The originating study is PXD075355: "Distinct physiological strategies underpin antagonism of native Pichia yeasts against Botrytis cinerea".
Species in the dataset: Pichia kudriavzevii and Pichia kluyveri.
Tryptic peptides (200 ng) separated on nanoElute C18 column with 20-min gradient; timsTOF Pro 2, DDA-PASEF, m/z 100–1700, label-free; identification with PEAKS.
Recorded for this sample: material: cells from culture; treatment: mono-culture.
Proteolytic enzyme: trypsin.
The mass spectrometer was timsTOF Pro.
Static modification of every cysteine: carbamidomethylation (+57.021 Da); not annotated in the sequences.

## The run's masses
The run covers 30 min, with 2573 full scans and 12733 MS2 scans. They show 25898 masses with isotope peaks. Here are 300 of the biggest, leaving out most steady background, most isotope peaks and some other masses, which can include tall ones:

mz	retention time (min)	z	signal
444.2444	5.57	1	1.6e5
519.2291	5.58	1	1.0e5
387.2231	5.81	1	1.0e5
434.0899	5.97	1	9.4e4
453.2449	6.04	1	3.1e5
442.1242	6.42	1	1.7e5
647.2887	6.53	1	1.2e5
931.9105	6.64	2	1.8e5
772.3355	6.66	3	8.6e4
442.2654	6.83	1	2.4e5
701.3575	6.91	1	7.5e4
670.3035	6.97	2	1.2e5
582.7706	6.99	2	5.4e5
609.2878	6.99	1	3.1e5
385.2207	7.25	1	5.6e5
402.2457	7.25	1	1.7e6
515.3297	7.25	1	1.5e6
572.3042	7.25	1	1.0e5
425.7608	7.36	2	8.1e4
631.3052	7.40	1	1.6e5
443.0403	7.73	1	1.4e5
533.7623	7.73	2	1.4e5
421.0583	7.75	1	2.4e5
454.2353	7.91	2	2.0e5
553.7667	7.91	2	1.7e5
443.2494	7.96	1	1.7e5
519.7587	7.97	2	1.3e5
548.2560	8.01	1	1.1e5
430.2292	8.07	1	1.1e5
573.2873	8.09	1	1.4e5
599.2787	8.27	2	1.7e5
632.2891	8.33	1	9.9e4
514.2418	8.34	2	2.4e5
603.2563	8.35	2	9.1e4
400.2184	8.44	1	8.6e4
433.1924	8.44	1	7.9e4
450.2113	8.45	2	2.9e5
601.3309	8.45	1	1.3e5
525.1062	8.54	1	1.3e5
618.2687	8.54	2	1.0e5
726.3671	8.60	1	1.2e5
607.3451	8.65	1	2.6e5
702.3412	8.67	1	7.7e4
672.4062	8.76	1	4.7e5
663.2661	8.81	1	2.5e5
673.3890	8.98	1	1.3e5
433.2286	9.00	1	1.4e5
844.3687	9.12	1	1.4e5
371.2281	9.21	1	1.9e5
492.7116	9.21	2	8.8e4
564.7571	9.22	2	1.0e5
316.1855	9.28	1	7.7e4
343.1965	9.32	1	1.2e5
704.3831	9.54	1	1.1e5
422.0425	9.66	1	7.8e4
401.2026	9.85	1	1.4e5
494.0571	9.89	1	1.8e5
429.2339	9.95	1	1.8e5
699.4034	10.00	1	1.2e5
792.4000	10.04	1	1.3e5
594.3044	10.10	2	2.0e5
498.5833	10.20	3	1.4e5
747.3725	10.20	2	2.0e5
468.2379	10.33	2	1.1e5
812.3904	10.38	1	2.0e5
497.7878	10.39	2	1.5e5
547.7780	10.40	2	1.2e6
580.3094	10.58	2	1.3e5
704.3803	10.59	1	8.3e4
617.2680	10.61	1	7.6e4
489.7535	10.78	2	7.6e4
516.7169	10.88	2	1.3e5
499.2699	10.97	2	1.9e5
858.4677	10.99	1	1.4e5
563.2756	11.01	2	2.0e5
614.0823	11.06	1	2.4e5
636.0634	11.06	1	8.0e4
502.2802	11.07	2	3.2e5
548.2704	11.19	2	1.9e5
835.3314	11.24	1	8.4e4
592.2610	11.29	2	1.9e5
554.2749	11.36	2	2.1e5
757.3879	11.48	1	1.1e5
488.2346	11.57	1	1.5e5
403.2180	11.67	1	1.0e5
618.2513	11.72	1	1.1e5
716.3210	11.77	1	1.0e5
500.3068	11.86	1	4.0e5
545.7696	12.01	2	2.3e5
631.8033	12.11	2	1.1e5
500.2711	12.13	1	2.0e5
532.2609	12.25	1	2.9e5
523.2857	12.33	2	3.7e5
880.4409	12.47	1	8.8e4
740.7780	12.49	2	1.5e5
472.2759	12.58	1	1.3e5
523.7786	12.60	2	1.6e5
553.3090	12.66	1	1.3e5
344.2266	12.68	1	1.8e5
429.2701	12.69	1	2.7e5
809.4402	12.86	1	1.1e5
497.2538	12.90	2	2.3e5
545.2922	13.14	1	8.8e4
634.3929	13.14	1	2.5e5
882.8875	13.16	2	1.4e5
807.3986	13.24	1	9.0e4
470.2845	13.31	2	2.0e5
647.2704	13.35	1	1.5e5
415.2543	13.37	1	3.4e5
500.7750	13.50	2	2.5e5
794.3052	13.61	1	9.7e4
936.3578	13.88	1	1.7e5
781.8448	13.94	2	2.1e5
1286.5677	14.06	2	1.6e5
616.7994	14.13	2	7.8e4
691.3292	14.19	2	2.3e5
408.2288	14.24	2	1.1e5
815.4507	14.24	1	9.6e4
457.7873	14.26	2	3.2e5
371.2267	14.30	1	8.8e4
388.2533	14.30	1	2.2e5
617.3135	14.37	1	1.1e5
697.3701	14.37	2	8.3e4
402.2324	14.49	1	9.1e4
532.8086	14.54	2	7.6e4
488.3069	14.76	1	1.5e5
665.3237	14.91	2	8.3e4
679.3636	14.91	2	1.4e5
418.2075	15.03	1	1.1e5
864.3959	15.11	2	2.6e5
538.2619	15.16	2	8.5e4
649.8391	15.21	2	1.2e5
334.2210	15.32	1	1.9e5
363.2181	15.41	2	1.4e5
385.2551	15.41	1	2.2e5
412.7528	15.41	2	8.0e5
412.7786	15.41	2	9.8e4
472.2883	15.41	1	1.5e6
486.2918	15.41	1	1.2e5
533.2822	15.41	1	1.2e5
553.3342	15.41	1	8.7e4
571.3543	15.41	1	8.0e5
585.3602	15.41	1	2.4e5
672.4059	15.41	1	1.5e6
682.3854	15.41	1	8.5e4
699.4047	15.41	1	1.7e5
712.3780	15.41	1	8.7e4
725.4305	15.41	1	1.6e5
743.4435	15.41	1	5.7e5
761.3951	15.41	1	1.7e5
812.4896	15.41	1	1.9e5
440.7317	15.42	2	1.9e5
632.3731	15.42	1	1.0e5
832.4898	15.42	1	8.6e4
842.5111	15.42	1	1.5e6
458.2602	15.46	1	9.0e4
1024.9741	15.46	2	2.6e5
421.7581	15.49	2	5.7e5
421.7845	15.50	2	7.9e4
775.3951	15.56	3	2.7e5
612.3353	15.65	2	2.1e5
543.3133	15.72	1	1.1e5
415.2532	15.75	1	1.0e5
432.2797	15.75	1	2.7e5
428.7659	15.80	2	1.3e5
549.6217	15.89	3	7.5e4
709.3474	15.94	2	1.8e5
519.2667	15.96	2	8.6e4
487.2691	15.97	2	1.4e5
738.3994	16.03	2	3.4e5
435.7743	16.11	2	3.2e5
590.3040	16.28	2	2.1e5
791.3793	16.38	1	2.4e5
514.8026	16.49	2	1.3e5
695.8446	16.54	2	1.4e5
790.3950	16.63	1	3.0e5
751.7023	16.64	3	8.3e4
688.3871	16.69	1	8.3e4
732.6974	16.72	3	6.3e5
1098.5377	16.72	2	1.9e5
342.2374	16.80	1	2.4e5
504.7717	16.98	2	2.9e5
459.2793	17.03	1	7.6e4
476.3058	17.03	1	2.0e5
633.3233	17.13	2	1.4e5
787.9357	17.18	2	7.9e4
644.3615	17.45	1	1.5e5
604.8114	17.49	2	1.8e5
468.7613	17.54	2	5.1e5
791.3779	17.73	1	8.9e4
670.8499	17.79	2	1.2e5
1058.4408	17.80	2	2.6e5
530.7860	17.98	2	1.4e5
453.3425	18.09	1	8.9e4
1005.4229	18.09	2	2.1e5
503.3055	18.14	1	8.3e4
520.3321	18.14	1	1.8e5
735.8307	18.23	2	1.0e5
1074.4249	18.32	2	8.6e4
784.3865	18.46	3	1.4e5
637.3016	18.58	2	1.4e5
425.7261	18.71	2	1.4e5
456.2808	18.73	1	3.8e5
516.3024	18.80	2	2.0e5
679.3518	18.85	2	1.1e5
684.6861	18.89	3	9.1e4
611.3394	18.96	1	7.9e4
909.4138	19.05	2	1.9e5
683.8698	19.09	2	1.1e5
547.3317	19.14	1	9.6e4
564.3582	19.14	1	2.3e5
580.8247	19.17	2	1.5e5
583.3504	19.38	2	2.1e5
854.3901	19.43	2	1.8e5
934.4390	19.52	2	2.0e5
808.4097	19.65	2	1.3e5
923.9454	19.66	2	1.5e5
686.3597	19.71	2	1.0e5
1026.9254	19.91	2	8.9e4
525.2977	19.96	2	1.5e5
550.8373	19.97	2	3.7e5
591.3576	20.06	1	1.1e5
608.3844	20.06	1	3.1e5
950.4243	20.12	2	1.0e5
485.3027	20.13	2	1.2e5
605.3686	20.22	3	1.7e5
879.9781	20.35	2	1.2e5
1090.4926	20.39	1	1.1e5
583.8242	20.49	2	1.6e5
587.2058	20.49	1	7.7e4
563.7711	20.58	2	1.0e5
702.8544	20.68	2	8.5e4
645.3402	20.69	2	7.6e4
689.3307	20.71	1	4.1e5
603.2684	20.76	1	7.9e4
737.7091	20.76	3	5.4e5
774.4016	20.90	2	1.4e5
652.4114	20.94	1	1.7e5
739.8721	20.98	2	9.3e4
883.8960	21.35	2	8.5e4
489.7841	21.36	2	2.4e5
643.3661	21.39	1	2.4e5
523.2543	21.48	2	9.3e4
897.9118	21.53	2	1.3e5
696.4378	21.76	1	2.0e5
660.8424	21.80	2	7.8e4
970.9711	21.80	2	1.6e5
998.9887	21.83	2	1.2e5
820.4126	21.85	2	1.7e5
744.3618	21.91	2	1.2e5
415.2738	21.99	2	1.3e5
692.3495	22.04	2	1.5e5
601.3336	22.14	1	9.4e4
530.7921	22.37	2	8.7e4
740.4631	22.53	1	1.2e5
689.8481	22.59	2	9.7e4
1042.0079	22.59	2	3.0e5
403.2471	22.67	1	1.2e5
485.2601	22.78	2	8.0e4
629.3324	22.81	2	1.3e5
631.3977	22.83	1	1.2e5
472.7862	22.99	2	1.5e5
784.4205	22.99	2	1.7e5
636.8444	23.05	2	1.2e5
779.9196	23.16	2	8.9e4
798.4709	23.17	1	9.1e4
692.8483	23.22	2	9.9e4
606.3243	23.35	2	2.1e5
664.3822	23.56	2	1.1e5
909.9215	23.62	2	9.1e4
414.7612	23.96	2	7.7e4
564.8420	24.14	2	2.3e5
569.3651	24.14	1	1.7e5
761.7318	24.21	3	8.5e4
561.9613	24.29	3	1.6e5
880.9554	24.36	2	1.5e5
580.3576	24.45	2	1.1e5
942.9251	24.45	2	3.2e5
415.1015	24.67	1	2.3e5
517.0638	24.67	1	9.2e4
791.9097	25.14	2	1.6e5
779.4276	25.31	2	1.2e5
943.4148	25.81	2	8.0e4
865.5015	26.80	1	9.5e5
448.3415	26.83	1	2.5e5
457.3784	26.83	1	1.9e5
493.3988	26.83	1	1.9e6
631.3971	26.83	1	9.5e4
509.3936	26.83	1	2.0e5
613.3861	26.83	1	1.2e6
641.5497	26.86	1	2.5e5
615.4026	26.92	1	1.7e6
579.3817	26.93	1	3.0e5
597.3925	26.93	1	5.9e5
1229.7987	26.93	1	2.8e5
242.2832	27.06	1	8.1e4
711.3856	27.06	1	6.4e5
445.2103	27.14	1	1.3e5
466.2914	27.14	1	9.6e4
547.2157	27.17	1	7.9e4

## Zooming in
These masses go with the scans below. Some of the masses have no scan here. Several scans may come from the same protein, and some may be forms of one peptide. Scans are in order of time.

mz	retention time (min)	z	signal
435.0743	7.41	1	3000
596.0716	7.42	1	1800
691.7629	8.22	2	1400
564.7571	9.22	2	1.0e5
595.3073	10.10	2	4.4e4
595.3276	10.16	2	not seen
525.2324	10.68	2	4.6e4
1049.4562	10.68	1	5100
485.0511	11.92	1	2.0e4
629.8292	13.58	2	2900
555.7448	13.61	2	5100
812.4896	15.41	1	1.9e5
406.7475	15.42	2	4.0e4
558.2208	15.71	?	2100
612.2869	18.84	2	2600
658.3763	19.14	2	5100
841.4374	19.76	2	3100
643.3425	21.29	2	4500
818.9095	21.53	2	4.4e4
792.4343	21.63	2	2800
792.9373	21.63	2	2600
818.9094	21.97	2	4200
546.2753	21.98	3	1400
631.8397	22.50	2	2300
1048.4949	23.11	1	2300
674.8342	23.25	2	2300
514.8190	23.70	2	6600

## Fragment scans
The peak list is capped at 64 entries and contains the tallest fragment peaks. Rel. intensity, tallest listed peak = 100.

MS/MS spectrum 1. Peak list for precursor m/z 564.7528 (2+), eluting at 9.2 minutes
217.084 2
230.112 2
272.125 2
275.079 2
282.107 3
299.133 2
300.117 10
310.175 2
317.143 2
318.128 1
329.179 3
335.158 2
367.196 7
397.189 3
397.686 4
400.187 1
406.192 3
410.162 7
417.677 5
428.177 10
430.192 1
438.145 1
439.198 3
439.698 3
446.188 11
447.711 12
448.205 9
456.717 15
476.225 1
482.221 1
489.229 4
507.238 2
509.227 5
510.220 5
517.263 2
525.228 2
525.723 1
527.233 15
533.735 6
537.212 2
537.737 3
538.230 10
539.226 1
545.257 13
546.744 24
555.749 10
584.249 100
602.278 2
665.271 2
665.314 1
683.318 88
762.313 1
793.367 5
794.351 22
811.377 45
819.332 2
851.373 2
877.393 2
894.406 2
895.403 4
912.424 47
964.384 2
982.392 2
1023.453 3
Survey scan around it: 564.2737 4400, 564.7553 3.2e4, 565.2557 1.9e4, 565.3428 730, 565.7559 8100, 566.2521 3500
Labelled peaks:
310.175: y2 +YK
367.196: y3 +G
527.233: y4 +C
584.249: y5 +G
683.318: y6 +V
811.377: y7 +Q
406.192: y7^2
912.424: y8 +T
456.717: y8^2
507.238: y9^2 +T
217.084: b2 +DT
318.128: b3 +T
446.188: b4 +Q
545.257: b5 +V
602.278: b6 +G
762.313: b7 +C
819.332: b8 +G
982.392: b9 +Y
794.351: y7-17
894.406: y8-18
895.403: y8-17
447.711: y8-18^2
448.205: y8-17^2
300.117: b3-18
428.177: b4-18
964.384: b9-18
517.263: a5
555.749: precursor-18^2
230.112: TQ internal
275.079: GCG internal
438.145: GCGY internal
Possible identities:
1. DTTQVGCGYK (99%)
Protein: Pry3 protein (DAPK24_044070, A0AAV5RB14)

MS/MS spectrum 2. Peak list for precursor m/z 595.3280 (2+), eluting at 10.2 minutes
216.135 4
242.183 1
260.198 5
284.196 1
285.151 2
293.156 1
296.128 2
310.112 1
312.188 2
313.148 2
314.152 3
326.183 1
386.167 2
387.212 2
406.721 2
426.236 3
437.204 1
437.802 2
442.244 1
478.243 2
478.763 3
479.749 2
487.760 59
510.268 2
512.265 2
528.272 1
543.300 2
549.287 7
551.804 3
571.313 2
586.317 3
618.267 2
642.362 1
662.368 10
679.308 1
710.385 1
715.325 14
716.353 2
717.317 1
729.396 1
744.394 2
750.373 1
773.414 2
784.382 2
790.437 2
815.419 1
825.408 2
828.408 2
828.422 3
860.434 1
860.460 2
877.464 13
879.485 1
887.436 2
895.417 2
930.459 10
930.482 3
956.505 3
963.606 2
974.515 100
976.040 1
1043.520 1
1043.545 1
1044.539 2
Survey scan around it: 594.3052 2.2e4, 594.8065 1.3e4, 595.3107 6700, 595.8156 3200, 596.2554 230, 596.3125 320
Labelled peaks:
260.198: y2 +IK
549.287: y5 +SSD
662.368: y6 +L
790.437: y7 +Q
877.464: y8 +S
974.515: y9 +P
487.760: y9^2
551.804: y10^2 +K
216.135: b2 +SK
528.272: b5 +PSQ
815.419: b8 +LSS
930.459: b9 +D
1043.545: b10 +I
773.414: y7-17
387.212: y7-17^2
860.434: y8-17
956.505: y9-18
478.763: y9-18^2
543.300: y10-17^2
510.268: b5-18
710.385: b7-18
586.317: precursor-18^2
313.148: PSQ internal
426.236: PSQL internal
Possible identities:
1. SKPSQLSSDIK (99%)
Protein: Dynein light chain (DAPK24_007010, A0AAV5R0H8)

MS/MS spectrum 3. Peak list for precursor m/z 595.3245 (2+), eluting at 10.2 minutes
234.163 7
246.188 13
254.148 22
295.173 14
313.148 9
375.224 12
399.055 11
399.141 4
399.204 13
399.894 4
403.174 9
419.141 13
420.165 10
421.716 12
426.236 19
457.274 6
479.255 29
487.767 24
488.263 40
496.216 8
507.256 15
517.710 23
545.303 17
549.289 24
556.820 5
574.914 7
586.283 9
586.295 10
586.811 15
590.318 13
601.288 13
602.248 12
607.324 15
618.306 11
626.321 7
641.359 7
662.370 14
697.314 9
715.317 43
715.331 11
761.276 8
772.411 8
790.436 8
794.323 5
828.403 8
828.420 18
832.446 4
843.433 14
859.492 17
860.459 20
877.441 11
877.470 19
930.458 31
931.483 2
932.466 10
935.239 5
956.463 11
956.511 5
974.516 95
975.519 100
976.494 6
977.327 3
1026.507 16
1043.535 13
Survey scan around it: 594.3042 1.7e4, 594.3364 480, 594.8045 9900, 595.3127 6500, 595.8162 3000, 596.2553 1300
Same precursor as scan 2 and at about the same time. Shared peaks include scan 2's b9, b10, y5, y6, y7, y8, y9 and y9^2.
Labelled peaks:
375.224: y3 +DIK
549.289: y5 +SS
662.370: y6 +L
790.436: y7 +Q
877.470: y8 +S
974.516: y9 +P
487.767: y9^2
641.359: b6
930.458: b9 +SSD
1043.535: b10 +I
772.411: y7-18
956.511: y9-18
479.255: y9-17^2
295.173: b3-18
399.204: b8-18^2
1026.507: b10-17
586.811: precursor-17^2
313.148: PSQ internal
426.236: PSQL internal
975.519: y9 isotope
Possible identities:
1. SKPSQLSSDIK (99%)
Protein: Dynein light chain (DAPK24_007010, A0AAV5R0H8)

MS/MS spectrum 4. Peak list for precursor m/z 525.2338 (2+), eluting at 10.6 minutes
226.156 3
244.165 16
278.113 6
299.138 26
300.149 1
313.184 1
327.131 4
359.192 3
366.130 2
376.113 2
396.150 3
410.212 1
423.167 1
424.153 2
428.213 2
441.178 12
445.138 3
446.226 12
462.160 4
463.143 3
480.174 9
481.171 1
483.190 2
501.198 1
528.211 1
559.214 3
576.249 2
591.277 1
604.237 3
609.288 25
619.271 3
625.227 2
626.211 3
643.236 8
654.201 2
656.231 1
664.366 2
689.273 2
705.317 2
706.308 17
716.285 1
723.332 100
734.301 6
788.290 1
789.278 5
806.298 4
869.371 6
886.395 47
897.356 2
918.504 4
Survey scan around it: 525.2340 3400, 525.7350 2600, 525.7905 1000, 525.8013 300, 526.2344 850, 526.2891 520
Labelled peaks:
244.165: y2 +PK
359.192: y3 +D
446.226: y4 +S
609.288: y5 +Y
723.332: y6 +N
886.395: y7 +Y
327.131: b2 +YY
441.178: b3 +N
604.237: b4 +Y
806.298: b6 +SD
226.156: y2-18
428.213: y4-18
591.277: y5-18
705.317: y6-18
706.308: y6-17
869.371: y7-17
423.167: b3-18
424.153: b3-17
788.290: b6-18
789.278: b6-17
299.138: a2
576.249: a4
278.113: YN internal
366.130: YSD internal
480.174: NYSD internal
528.211: YNYS internal
Possible identities:
1. YYNYSDPK (99%)
Protein: Pry3 protein (DAPK24_044070, A0AAV5RB14)

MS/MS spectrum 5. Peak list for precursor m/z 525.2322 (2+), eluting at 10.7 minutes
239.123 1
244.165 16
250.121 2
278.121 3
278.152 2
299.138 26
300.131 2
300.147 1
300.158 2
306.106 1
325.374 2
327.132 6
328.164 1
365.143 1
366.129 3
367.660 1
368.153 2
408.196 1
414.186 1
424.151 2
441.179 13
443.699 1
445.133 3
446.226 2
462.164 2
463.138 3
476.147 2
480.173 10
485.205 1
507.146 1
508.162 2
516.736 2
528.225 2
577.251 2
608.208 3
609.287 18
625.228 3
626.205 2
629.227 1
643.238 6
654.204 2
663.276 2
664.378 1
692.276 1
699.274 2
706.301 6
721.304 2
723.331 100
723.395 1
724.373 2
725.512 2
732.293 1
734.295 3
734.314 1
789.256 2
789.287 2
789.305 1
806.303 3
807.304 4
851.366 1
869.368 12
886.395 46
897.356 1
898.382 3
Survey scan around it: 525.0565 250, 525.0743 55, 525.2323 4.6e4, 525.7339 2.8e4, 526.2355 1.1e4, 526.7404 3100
Same precursor as scan 4 and at about the same time. Recurring here: that scan's b2, b3, b6, y2, y4, y5, y6 and y7.
Labelled peaks:
244.165: y2 +PK
446.226: y4 +SD
609.287: y5 +Y
723.331: y6 +N
886.395: y7 +Y
443.699: y7^2
327.132: b2 +YY
441.179: b3 +N
806.303: b6 +YSD
706.301: y6-17
869.368: y7-17
424.151: b3-17
789.287: b6-17
299.138: a2
365.143: NYS internal
366.129: YSD internal
480.173: NYSD internal
Possible identities:
1. YYNYSDPK (99%)
Protein: Pry3 protein (DAPK24_044070, A0AAV5RB14)

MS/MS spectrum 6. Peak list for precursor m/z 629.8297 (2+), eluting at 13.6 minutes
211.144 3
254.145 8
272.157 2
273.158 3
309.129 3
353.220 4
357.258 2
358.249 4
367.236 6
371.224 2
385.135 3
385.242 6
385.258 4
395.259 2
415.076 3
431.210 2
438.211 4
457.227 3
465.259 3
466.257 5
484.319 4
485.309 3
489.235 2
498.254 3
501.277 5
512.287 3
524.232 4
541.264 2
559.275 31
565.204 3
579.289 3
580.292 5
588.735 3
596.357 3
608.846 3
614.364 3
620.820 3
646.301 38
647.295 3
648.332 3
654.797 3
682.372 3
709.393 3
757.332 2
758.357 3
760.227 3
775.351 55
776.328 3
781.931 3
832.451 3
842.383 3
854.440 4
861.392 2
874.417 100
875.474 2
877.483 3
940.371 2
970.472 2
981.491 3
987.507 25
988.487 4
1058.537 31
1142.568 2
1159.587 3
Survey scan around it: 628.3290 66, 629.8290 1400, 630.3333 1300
Labelled peaks:
559.275: y5
646.301: y6 +S
775.351: y7 +E
874.417: y8 +V
987.507: y9 +I
1058.537: y10 +A
1159.587: y11 +T
580.292: y11^2
272.157: b3 +VTA
385.242: b4 +I
484.319: b5 +V
541.264: y5-18
757.332: y7-18
970.472: y9-17
1142.568: y11-17
254.145: b3-18
367.236: b4-18
682.372: b7-18
620.820: precursor-18^2
Possible identities:
1. VTAIVESPEGEK (99%)
Protein: a variant or close relative of Plasma membrane ATPase (BOH78_1086, A0A099P7H2)

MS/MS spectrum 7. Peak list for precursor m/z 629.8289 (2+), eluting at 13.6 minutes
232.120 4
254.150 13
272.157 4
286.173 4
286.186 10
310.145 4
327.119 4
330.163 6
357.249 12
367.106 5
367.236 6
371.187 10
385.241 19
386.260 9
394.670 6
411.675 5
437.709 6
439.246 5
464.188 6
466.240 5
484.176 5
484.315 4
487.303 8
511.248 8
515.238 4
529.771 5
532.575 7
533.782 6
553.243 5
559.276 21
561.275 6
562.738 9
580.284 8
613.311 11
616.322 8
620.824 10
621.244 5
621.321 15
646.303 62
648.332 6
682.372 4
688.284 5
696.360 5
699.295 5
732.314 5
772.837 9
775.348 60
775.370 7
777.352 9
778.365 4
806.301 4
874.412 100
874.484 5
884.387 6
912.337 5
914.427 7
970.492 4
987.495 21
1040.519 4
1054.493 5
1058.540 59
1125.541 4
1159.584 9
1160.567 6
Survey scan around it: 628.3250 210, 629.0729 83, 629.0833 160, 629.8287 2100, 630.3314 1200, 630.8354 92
Same precursor as scan 6 and at about the same time. Shared peaks include scan 6's y5, y6, y7, y8, y9, y10, y11 and y11^2.
Labelled peaks:
559.276: y5
646.303: y6 +S
775.348: y7 +E
874.412: y8 +V
437.709: y8^2
987.495: y9 +I
1058.540: y10 +A
529.771: y10^2
1159.584: y11 +T
580.284: y11^2
272.157: b3 +VTA
385.241: b4 +I
484.315: b5 +V
970.492: y9-17
1040.519: y10-18
254.150: b3-18
367.236: b4-18
682.372: b7-18
357.249: a4
620.824: precursor-18^2
621.321: precursor-17^2
286.173: TAI internal
Possible identities:
1. VTAIVESPEGEK (99%)
Protein: a variant or close relative of Plasma membrane ATPase (BOH78_1086, A0A099P7H2)

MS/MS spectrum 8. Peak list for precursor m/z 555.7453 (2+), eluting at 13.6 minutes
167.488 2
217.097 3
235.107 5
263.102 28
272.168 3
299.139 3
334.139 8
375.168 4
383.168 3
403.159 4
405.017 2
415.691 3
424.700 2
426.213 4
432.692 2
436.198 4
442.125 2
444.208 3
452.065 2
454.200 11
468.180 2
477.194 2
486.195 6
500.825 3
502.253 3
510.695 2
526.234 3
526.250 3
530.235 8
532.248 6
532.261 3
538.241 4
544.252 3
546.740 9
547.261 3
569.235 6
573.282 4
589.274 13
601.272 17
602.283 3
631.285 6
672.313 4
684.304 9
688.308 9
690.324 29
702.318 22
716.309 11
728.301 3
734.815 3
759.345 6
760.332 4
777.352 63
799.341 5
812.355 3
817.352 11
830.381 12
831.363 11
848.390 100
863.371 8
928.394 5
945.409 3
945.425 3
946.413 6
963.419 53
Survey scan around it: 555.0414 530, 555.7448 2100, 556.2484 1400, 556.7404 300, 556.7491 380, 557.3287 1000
Labelled peaks:
532.248: y4
589.274: y5 +G
690.324: y6 +T
777.352: y7 +S
848.390: y8 +A
424.700: y8^2
963.419: y9 +D
263.102: b2 +FD
334.139: b3 +A
716.309: b7
863.371: b8 +F
672.313: y6-18
759.345: y7-18
760.332: y7-17
830.381: y8-18
831.363: y8-17
415.691: y8-18^2
945.409: y9-18
403.159: b4-18
946.413: b9-18
235.107: a2
688.308: a7
546.740: precursor-18^2
383.168: STGH internal
Possible identities:
1. FDASTGHFTQ (99%)
Protein: Pry3 protein (DAPK24_044070, A0AAV5RB14)

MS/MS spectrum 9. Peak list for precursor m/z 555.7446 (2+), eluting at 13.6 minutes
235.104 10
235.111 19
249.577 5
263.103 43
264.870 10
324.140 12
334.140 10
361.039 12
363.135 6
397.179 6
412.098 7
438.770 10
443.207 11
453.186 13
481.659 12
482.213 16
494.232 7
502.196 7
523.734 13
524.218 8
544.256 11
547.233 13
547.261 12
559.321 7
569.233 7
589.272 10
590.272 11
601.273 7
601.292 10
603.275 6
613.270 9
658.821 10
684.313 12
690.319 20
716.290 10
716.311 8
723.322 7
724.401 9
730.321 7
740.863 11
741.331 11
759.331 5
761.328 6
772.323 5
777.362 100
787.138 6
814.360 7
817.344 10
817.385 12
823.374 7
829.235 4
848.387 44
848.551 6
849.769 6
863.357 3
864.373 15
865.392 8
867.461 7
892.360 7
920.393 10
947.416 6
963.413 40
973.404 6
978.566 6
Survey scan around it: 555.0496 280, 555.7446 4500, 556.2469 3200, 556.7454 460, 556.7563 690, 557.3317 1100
Same precursor as scan 8 and at about the same time. Recurring here: scan 8's b2, b3, b8, y5, y6, y7, y8 and y9.
Labelled peaks:
589.272: y5
690.319: y6 +T
777.362: y7 +S
848.387: y8 +A
963.413: y9 +D
482.213: y9^2
263.103: b2 +FD
334.140: b3 +A
716.290: b7
863.357: b8 +F
759.331: y7-18
235.111: a2
547.233: precursor-17^2
Possible identities:
1. FDASTGHFTQ (99%)
Protein: Pry3 protein (DAPK24_044070, A0AAV5RB14)

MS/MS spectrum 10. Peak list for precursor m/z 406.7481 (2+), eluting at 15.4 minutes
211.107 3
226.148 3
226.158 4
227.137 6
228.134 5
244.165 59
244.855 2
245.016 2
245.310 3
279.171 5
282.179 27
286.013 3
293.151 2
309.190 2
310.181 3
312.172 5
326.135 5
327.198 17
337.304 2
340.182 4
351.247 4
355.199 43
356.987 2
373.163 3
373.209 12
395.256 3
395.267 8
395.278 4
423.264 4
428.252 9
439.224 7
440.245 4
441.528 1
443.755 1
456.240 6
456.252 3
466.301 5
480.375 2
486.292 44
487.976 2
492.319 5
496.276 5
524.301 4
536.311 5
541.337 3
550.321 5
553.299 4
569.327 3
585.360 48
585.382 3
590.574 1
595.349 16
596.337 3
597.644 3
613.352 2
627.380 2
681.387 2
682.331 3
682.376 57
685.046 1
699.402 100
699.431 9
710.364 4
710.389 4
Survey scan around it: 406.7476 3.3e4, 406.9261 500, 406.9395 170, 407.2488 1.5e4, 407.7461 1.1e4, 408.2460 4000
Labelled peaks:
244.165: y2 +PK
373.209: y3 +E
486.292: y4 +L
585.360: y5 +V
699.402: y6 +N
228.134: b2 +LN
327.198: b3 +V
569.327: b5 +LE
227.137: y2-17
355.199: y3-18
681.387: y6-18
682.376: y6-17
211.107: b2-17
309.190: b3-18
423.264: b4-17
541.337: a5
Possible identities:
1. LNVLEPK (99%)
Protein: Pry3 protein (DAPK24_044070, A0AAV5RB14)

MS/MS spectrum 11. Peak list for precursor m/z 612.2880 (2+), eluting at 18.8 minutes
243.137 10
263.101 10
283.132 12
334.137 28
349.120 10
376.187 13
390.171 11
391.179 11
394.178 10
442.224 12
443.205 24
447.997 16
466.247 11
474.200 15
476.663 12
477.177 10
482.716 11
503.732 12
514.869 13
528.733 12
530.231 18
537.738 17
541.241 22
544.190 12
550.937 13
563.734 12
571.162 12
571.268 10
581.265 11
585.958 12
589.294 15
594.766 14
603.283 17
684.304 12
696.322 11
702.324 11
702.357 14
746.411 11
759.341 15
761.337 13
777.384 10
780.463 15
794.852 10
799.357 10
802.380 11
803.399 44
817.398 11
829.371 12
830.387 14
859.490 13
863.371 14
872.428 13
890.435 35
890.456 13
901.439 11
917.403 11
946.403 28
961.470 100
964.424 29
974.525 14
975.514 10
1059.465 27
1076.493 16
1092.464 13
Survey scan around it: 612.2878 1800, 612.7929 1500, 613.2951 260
Against scan 8, this peptide measures about 113.09 Da heavier. Shared peaks include scan 8's b2, b3 and b8. Moved by the same mass: scan 8's y5 to 702.357 (y6 here), y6 to 803.399 (y7 here), y7 to 890.435 (y8 here), y8 to 961.470 (y9 here), y9 to 1076.493 (y10 here).
Labelled peaks:
702.357: y6
803.399: y7 +T
890.435: y8 +S
961.470: y9 +A
1076.493: y10 +D
263.101: b2 +FD
334.137: b3 +A
863.371: b8
964.424: b9 +T
482.716: b9^2
1092.464: b10 +Q
243.137: y2-17
872.428: y8-18
1059.465: y10-17
530.231: y10-17^2
946.403: b9-18
537.738: b10-18^2
603.283: precursor-18^2
443.205: TGHF internal
Possible identities:
1. FDASTGHFTQL (99%)
Protein: Pry3 protein (DAPK24_044070, A0AAV5RB14)

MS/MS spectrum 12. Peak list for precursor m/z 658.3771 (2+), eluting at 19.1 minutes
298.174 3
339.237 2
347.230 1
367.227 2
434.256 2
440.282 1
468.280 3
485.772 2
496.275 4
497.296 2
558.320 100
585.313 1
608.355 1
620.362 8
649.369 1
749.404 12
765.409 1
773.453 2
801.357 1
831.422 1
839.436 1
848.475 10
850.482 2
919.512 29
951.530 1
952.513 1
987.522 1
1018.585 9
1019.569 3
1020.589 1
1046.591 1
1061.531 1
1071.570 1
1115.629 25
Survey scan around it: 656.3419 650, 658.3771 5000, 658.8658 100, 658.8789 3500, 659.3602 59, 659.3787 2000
Labelled peaks:
347.230: y3 +SLK
434.256: y4 +S
620.362: y6 +SV
749.404: y7 +E
848.475: y8 +V
919.512: y9 +A
1018.585: y10 +V
1115.629: y11 +P
558.320: y11^2
298.174: b3 +TVP
468.280: b5 +VA
765.409: b8-18
649.369: precursor-18^2
496.275: PVAVE internal
Possible identities:
1. TVPVAVESVSSLK (99%)
Protein: Cytochrome b-c1 complex subunit 2, mitochondrial (DAPK24_054610, A0AAV5RCG9)

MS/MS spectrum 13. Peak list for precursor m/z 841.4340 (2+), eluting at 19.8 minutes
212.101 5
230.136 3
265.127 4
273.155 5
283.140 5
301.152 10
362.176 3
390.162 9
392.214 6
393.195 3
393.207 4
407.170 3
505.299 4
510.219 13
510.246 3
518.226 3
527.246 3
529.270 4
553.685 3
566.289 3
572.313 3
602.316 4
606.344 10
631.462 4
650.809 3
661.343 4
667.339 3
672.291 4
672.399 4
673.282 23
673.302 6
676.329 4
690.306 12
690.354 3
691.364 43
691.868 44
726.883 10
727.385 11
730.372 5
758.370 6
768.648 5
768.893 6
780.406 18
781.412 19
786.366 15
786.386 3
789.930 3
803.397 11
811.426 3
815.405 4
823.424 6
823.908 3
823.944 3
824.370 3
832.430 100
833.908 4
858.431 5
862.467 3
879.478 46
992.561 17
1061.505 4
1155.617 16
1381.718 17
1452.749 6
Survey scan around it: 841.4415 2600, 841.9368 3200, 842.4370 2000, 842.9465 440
Labelled peaks:
392.214: y4
505.299: y5 +I
606.344: y6 +T
780.406: y8 +SS
879.478: y9 +V
992.561: y10 +I
1155.617: y11 +Y
1381.718: y13 +PE
691.364: y13^2
1452.749: y14 +A
726.883: y14^2
301.152: b3 +QTA
527.246: b5 +PE
690.306: b6 +Y
803.397: b7 +I
768.893: y15-17^2
212.101: b2-18
283.140: b3-18
510.219: b5-17
672.291: b6-18
673.282: b6-17
786.366: b7-17
273.155: a3
832.430: precursor-18^2
602.316: PEYIV internal
691.868: y13^2 isotope
727.385: y14^2 isotope
Possible identities:
1. QTAPEYIVSSTISASK (99%)
Protein: Acetyltransferase component of pyruvate dehydrogenase complex (DAPK24_034550, A0AAV5R6D7)

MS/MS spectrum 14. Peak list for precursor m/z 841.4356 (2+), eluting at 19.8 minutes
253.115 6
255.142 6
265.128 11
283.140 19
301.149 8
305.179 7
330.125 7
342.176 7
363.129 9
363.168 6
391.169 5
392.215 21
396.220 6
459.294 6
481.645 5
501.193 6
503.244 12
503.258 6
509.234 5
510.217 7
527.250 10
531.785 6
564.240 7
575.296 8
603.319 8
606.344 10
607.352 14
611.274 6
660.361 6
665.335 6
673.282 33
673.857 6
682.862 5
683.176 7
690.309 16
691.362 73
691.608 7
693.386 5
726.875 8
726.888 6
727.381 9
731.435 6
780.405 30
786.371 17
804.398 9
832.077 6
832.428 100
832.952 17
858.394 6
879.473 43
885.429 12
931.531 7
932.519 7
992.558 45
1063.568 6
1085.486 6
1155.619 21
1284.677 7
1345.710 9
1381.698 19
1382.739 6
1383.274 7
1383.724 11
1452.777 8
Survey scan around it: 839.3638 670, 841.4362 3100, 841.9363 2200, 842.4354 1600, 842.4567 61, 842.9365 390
Same precursor as scan 13 and at about the same time. Shared peaks include scan 13's y8, y9, y10, y11, y13, y13^2, y14 and y14^2.
Labelled peaks:
305.179: y3 +ASK
392.215: y4 +S
606.344: y6 +TI
693.386: y7 +S
780.405: y8 +S
879.473: y9 +V
992.558: y10 +I
1155.619: y11 +Y
1284.677: y12 +E
1381.698: y13 +P
691.362: y13^2
1452.777: y14 +A
726.888: y14^2
301.149: b3 +QTA
527.250: b5 +PE
690.309: b6 +Y
682.862: y13-17^2
283.140: b3-18
509.234: b5-18
510.217: b5-17
673.282: b6-17
786.371: b7-17
885.429: b8-17
832.428: precursor-18^2
Possible identities:
1. QTAPEYIVSSTISASK (99%)
Protein: Acetyltransferase component of pyruvate dehydrogenase complex (DAPK24_034550, A0AAV5R6D7)

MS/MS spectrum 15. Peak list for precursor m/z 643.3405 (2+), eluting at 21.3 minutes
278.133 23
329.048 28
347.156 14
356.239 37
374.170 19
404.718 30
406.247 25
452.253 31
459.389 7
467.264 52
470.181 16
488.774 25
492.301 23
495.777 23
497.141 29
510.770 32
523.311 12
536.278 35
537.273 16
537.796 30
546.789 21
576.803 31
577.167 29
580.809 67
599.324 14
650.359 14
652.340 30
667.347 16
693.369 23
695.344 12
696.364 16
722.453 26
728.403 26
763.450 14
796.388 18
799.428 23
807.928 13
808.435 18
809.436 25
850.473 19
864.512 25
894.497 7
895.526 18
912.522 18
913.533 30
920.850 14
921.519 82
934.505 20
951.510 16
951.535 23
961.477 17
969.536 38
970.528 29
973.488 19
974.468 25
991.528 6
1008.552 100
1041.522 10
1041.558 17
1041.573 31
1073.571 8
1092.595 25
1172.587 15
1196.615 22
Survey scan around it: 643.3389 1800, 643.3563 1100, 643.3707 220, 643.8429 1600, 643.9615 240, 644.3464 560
Labelled peaks:
278.133: y3 +TSA
728.403: y7
799.428: y8 +A
912.522: y9 +L
969.536: y10 +G
374.170: b5
695.344: b8 +LAH
808.435: b9 +L
404.718: b9^2
921.519: b10 +L
1008.552: b11 +S
1196.615: b13 +TS
347.156: y4-18
894.497: y9-18
951.535: y10-18
452.253: b10-18^2
495.777: b11-18^2
Possible identities:
1. SASAGLAHLLSTSA (99%)
Protein: Cytochrome b-c1 complex subunit 2, mitochondrial (DAPK24_054610, A0AAV5RCG9)

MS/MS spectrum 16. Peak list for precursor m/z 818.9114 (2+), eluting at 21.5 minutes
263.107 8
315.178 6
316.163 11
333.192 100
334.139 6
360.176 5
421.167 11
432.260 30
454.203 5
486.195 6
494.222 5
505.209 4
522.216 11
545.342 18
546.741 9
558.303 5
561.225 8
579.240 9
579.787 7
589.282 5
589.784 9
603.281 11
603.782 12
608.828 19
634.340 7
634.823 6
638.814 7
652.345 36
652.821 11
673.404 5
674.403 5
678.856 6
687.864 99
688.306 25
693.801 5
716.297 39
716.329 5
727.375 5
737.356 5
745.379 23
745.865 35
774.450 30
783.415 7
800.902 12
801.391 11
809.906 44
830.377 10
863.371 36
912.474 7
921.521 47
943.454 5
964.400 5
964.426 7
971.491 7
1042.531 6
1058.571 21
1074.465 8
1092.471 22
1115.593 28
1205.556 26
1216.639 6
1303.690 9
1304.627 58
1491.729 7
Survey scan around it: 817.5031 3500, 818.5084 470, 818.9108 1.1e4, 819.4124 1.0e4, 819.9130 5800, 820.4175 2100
Against scan 11, this peptide measures about 413.25 Da heavier. Shared peaks include that scan's b2, b3, b8, b9 and b10. Shifted by that mass: scan 11's y6 to 1115.593 (y9 here), y7 to 1216.639 (y10 here), y8 to 1303.690 (y11 here).
Labelled peaks:
333.192: y2 +WK
432.260: y3 +V
545.342: y4 +L
673.404: y5 +Q
774.450: y6 +T
921.521: y7 +F
1058.571: y8 +H
1115.593: y9 +G
558.303: y9^2
1216.639: y10 +T
608.828: y10^2
1303.690: y11 +S
652.345: y11^2
687.864: y12^2 +A
745.379: y13^2 +D
263.107: b2 +FD
334.139: b3 +A
421.167: b4 +S
522.216: b5 +T
579.240: b6 +G
716.297: b7 +H
863.371: b8 +F
964.426: b9 +T
1092.471: b10 +Q
546.741: b10^2
1205.556: b11 +L
603.281: b11^2
1304.627: b12 +V
652.821: b12^2
745.865: b13^2 +W
315.178: y2-18
316.163: y2-17
678.856: y12-18^2
561.225: b6-18
1074.465: b10-18
737.356: b13-17^2
494.222: a5
688.306: a7
809.906: precursor-18^2
603.782: b11^2 isotope
Possible identities:
1. FDASTGHFTQLVWK (99%)
Protein: Pry3 protein (DAPK24_044070, A0AAV5RB14)

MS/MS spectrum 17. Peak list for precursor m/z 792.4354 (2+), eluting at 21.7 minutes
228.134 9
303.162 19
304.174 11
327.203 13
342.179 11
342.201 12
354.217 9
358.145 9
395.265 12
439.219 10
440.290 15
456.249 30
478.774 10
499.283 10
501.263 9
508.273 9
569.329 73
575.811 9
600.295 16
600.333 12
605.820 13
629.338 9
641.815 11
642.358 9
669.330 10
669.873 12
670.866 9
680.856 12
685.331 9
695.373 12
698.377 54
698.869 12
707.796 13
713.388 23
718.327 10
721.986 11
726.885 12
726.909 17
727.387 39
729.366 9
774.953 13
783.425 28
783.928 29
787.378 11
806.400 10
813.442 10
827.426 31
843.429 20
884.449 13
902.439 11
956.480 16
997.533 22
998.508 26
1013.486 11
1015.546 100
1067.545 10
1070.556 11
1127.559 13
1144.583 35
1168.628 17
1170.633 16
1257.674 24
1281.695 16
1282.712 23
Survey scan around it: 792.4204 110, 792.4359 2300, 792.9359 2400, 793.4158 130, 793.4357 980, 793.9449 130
Relative to scan 10, this peptide measures about 771.37 Da heavier. The peaks in common include scan 10's b2, b3 and b5. Shifted by that mass: scan 10's y2 to 1015.546 (y10 here), y3 to 1144.583 (y11 here), y4 to 1257.674 (y12 here).
Labelled peaks:
303.162: y3 +NGI
1015.546: y10
508.273: y10^2
1144.583: y11 +E
1257.674: y12 +L
629.338: y12^2
228.134: b2 +LN
327.203: b3 +V
440.290: b4 +L
569.329: b5 +E
1168.628: b11
1281.695: b12 +L
698.377: b13^2 +N
726.885: b14^2 +G
499.283: y5-18
997.533: y10-18
998.508: y10-17
1127.559: y11-17
669.873: y13-18^2
727.387: y14-17^2
575.811: b11-18^2
783.425: precursor-18^2
783.928: precursor-17^2
342.201: VLE internal
456.249: NVLE internal
600.295: PKDSAT internal
Possible identities:
1. LNVLEPKDSATLNGI (99%)
Protein: Pry3 protein (DAPK24_044070, A0AAV5RB14)

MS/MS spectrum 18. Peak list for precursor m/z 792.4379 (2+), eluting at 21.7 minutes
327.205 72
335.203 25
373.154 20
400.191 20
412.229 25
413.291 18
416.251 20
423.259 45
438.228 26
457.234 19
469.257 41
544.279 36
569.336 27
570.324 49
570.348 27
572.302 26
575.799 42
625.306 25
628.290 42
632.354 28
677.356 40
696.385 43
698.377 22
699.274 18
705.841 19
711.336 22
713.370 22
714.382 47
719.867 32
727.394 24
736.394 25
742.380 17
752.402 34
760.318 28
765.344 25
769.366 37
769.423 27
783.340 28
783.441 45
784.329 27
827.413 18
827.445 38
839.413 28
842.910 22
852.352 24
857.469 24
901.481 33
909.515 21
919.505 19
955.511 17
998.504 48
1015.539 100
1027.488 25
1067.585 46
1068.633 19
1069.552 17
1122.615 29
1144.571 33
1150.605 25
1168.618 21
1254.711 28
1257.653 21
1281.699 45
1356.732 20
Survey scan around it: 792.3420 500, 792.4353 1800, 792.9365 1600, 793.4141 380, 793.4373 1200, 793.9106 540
The same precursor as scan 17 and at about the same time. Recurring here: that scan's b3, b5, b11, b12, b13^2, y10, y11 and y12.
Labelled peaks:
416.251: y4
1015.539: y10
1144.571: y11 +E
1257.653: y12 +L
1356.732: y13 +V
327.205: b3 +LNV
569.336: b5 +LE
909.515: b8 +PKD
1067.585: b10 +SA
1168.618: b11 +T
1281.699: b12 +L
698.377: b13^2 +N
570.324: y6-18
998.504: y10-17
727.394: y14-17^2
423.259: b4-17
1150.605: b11-18
575.799: b11-18^2
632.354: b12-18^2
783.441: precursor-18^2
Possible identities:
1. LNVLEPKDSATLNGI (99%)
Protein: Pry3 protein (DAPK24_044070, A0AAV5RB14)

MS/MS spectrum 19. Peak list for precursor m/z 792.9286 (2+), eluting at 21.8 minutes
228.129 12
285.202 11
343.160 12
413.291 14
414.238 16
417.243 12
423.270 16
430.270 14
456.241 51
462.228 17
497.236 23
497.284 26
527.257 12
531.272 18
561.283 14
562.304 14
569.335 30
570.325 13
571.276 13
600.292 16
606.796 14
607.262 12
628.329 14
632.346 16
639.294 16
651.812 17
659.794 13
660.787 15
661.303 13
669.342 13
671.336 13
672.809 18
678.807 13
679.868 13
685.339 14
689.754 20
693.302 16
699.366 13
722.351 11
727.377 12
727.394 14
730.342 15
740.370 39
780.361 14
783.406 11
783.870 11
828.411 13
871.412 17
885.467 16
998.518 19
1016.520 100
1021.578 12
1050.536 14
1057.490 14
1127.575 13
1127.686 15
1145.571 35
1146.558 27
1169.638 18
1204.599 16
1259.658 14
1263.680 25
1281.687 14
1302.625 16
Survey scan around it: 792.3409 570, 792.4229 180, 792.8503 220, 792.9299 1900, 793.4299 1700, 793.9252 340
Against scan 18, the neutral mass is about 0.98 Da heavier. Shared peaks include scan 18's b5 and b12. Shifted by that mass: scan 18's y10 to 1016.520, y11 to 1145.571.
Labelled peaks:
1016.520: y10
1145.571: y11 +E
569.335: b5
1281.687: b12
727.377: b14^2 +N[+0.9840]G
998.518: y10-18
1127.575: y11-18
1050.536: b10-17
1263.680: b12-18
632.346: b12-18^2
456.241: NVLE internal
600.292: PKDSAT internal
Possible identities:
1. LNVLEPKDSATLN[+0.9840]GI (50%)
Protein: Pry3 protein (DAPK24_044070, A0AAV5RB14), if the peptide is right

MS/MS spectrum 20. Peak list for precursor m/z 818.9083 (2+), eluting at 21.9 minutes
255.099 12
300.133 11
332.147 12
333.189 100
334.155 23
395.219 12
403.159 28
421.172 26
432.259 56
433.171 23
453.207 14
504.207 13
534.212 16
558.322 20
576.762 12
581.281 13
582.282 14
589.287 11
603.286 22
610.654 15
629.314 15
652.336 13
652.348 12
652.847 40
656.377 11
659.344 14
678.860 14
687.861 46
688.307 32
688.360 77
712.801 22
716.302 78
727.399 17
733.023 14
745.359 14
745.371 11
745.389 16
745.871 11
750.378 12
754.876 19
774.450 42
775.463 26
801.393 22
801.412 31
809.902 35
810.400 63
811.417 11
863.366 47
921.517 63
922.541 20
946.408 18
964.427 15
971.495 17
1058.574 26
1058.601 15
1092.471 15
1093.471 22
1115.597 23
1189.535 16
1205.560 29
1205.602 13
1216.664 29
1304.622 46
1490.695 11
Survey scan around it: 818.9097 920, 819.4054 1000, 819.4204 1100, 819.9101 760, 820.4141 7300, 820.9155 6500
Same precursor as scan 16 and at about the same time. Shared peaks include that scan's y6, y7, y8, y9, y10, y11^2, y12^2 and y13^2.
Labelled peaks:
333.189: y2 +WK
432.259: y3 +V
774.450: y6 +TQL
921.517: y7 +F
1058.574: y8 +H
1115.597: y9 +G
1216.664: y10 +T
652.348: y11^2 +S
687.861: y12^2 +A
745.371: y13^2 +D
421.172: b4
716.302: b7 +TGH
863.366: b8 +F
964.427: b9 +T
1092.471: b10 +Q
1205.560: b11 +L
603.286: b11^2
1304.622: b12 +V
1490.695: b13 +W
656.377: y5-17
678.860: y12-18^2
403.159: b4-18
504.207: b5-18
946.408: b9-18
688.307: a7
809.902: precursor-18^2
810.400: precursor-17^2
745.871: y13^2 isotope
Possible identities:
1. FDASTGHFTQLVWK (99%)
Protein: Pry3 protein (DAPK24_044070, A0AAV5RB14)

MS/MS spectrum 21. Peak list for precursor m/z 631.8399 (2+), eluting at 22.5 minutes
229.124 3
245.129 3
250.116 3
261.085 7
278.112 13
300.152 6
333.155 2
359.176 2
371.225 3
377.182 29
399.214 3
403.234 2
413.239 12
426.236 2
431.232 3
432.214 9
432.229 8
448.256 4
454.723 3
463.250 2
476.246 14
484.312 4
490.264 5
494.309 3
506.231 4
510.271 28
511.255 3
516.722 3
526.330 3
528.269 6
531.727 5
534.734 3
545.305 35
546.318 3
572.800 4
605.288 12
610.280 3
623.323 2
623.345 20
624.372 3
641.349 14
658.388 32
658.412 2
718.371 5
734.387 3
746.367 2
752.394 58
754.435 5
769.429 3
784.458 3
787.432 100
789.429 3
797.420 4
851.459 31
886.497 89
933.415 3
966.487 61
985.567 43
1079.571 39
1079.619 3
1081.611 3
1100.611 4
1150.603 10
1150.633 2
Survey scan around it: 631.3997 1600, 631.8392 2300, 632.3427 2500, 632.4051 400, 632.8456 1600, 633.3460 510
Labelled peaks:
432.214: y3 +QER
545.305: y4 +L
658.388: y5 +I
787.432: y6 +E
886.497: y7 +V
985.567: y8 +V
278.112: b2 +YN
377.182: b3 +V
476.246: b4 +V
605.288: b5 +E
718.371: b6 +I
528.269: y4-17
641.349: y5-17
769.429: y6-18
1081.611: y9-18
261.085: b2-17
359.176: b3-18
250.116: a2
448.256: a4
623.323: precursor-17^2
Possible identities:
1. YNVVEILQER (99%)
Protein: Plasma membrane ATPase (BOH78_1086, A0A099P7H2)
Probable co-eluting peptide: LALDVEIATYR (2+), giving b4 413.239, y5 623.345, y6 752.394, b7 754.435, y7 851.459, y8 966.487, y9 1079.571, y10 1150.603

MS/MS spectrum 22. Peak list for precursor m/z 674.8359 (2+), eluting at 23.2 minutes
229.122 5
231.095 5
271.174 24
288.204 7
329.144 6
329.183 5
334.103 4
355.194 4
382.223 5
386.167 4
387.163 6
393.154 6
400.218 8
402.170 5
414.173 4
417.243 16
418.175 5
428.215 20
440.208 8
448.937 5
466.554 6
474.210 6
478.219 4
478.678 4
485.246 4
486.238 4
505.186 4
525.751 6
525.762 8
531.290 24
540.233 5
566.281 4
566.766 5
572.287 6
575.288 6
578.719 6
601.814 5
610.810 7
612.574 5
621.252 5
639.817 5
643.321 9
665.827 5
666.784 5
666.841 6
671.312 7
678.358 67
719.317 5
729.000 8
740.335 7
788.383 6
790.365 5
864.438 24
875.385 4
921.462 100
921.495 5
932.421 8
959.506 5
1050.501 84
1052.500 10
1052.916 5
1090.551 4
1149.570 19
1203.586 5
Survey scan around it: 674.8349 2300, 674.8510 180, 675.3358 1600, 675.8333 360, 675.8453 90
Labelled peaks:
288.204: y2 +IR
417.243: y3 +E
531.290: y4 +N
678.358: y5 +F
864.438: y6 +W
921.462: y7 +G
1050.501: y8 +E
525.751: y8^2
1149.570: y9 +V
575.288: y9^2
610.810: y10^2 +A
428.215: b5
671.312: b7 +GW
932.421: b9 +FN
271.174: y2-17
400.218: y3-17
566.281: y9-18^2
1203.586: y10-17
643.321: a7
665.827: precursor-18^2
Possible identities:
1. AGAVEGWFNEIR (99%)
Protein: Pry3 protein (DAPK24_044070, A0AAV5RB14)

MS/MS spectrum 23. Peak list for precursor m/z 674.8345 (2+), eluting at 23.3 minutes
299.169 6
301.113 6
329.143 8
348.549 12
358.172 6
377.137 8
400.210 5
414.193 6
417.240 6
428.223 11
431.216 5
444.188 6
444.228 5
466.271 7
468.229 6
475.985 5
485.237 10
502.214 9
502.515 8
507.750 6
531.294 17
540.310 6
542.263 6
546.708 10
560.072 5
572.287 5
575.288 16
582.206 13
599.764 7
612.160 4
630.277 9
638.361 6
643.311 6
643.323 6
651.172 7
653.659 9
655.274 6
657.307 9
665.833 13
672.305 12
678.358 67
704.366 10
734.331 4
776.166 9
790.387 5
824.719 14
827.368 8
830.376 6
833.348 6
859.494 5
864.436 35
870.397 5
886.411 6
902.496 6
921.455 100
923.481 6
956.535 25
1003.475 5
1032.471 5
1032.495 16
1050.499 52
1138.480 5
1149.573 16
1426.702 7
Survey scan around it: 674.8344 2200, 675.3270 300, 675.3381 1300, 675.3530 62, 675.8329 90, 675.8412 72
Same precursor as scan 22 and at about the same time. Recurring here: scan 22's y3, y4, y5, y6, y7, y8, y9 and y9^2.
Labelled peaks:
417.240: y3 +EIR
531.294: y4 +N
678.358: y5 +F
864.436: y6 +W
921.455: y7 +G
1050.499: y8 +E
1149.573: y9 +V
575.288: y9^2
299.169: b4
485.237: b6 +EG
1032.495: y8-18
665.833: precursor-18^2
Possible identities:
1. AGAVEGWFNEIR (99%)
Protein: Pry3 protein (DAPK24_044070, A0AAV5RB14)

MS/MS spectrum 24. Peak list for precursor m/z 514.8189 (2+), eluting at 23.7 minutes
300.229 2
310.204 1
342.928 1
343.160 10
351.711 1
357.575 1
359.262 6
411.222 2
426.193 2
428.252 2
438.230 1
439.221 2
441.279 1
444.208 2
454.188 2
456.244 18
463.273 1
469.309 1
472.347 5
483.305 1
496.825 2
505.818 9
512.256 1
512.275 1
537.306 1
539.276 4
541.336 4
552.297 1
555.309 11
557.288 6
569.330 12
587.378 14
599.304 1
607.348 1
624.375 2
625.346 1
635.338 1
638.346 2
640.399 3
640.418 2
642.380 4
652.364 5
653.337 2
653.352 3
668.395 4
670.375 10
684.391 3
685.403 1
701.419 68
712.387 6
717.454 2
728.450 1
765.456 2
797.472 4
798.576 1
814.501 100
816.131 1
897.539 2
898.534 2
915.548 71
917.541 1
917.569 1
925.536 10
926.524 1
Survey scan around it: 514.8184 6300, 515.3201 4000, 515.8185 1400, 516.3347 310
Labelled peaks:
359.262: y3 +LVK
472.347: y4 +L
587.378: y5 +D
701.419: y6 +N
814.501: y7 +I
915.548: y8 +T
557.288: b5
670.375: b6 +L
684.391: y6-17
797.472: y7-17
897.539: y8-18
898.534: y8-17
539.276: b5-18
652.364: b6-18
653.352: b6-17
765.456: b7-18
300.229: a3
642.380: a6
505.818: precursor-18^2
343.160: IND internal
444.208: TIND internal
456.244: INDL internal
Possible identities:
1. LTINDLLVK (99%)
Protein: Acetyltransferase component of pyruvate dehydrogenase complex (DAPK24_034550, A0AAV5R6D7)

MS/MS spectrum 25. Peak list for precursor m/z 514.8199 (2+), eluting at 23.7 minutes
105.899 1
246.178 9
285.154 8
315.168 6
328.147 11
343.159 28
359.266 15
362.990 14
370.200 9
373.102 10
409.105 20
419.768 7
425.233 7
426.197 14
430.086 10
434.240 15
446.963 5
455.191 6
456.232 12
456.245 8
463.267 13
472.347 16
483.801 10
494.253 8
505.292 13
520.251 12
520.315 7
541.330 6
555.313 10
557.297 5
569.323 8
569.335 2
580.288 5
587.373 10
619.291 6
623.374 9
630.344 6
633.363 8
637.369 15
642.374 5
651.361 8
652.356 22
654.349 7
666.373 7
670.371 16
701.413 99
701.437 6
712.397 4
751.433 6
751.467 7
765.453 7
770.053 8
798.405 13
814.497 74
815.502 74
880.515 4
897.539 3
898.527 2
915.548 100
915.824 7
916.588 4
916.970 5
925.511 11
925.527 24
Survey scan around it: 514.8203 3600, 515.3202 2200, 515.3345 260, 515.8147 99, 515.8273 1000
Same precursor as scan 24 and at about the same time. Shared peaks include scan 24's b5, b6, y3, y4, y5, y6, y7 and y8.
Labelled peaks:
246.178: y2 +VK
359.266: y3 +L
472.347: y4 +L
587.373: y5 +D
701.413: y6 +N
814.497: y7 +I
915.548: y8 +T
557.297: b5
670.371: b6 +L
897.539: y8-18
898.527: y8-17
425.233: b4-17
652.356: b6-18
765.453: b7-18
642.374: a6
343.159: IND internal
456.245: INDL internal
815.502: y7 isotope
Possible identities:
1. LTINDLLVK (99%)
Protein: Acetyltransferase component of pyruvate dehydrogenase complex (DAPK24_034550, A0AAV5R6D7)

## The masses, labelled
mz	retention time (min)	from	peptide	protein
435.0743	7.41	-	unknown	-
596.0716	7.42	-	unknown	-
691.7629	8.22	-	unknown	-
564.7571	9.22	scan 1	DTTQVGCGYK	Pry3 protein (A0AAV5RB14)
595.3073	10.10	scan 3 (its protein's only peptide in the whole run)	SKPSQLSSDIK	Dynein light chain (A0AAV5R0H8) (rests on one peptide)
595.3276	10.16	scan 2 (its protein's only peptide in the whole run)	SKPSQLSSDIK	Dynein light chain (A0AAV5R0H8) (rests on one peptide)
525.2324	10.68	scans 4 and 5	YYNYSDPK	Pry3 protein (A0AAV5RB14)
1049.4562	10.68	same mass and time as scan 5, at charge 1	YYNYSDPK	Pry3 protein (A0AAV5RB14)
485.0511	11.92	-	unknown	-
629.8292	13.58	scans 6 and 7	VTAIVESPEGEK	a variant or close relative of Plasma membrane ATPase (A0A099P7H2)
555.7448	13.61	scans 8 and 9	FDASTGHFTQ	Pry3 protein (A0AAV5RB14)
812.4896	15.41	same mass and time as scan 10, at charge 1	LNVLEPK	Pry3 protein (A0AAV5RB14)
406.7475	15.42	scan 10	LNVLEPK	Pry3 protein (A0AAV5RB14)
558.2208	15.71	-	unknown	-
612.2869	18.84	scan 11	FDASTGHFTQL	Pry3 protein (A0AAV5RB14)
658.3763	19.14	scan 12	TVPVAVESVSSLK	Cytochrome b-c1 complex subunit 2, mitochondrial (A0AAV5RCG9)
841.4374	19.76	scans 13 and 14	QTAPEYIVSSTISASK	Acetyltransferase component of pyruvate dehydrogenase complex (A0AAV5R6D7)
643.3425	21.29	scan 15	SASAGLAHLLSTSA	Cytochrome b-c1 complex subunit 2, mitochondrial (A0AAV5RCG9)
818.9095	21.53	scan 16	FDASTGHFTQLVWK	Pry3 protein (A0AAV5RB14)
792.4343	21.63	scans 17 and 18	LNVLEPKDSATLNGI	Pry3 protein (A0AAV5RB14)
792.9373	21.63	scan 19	LNVLEPKDSATLN[+0.9840]GI (uncertain)	Pry3 protein (A0AAV5RB14), if the peptide is right
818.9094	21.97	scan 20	FDASTGHFTQLVWK	Pry3 protein (A0AAV5RB14)
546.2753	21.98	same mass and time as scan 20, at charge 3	FDASTGHFTQLVWK	Pry3 protein (A0AAV5RB14)
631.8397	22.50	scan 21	YNVVEILQER	Plasma membrane ATPase (A0A099P7H2)
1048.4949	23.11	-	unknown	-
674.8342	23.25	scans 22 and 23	AGAVEGWFNEIR	Pry3 protein (A0AAV5RB14)
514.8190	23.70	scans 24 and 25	LTINDLLVK	Acetyltransferase component of pyruvate dehydrogenase complex (A0AAV5R6D7)

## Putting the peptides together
- Scans 1, 4, 5, 8, 9, 10, 11, 16, 17, 18, 20, 22 and 23: 8 peptides of Pry3 protein (DAPK24_044070, A0AAV5RB14). These scans cover residues 240-283 and 315-329 of its 329 residues. Scan 19 may belong here too.
- Scans 6, 7 and 21: 2 peptides of Plasma membrane ATPase (BOH78_1086, A0A099P7H2) or of its close relatives.
- Scans 12 and 15: 2 peptides of Cytochrome b-c1 complex subunit 2, mitochondrial (DAPK24_054610, A0AAV5RCG9). These scans cover residues 20-32 and 42-55 of its 353 residues.
- Scans 13, 14, 24 and 25: 2 peptides of Acetyltransferase component of pyruvate dehydrogenase complex (DAPK24_034550, A0AAV5R6D7). These scans cover residues 260-275 and 293-301 of its 470 residues.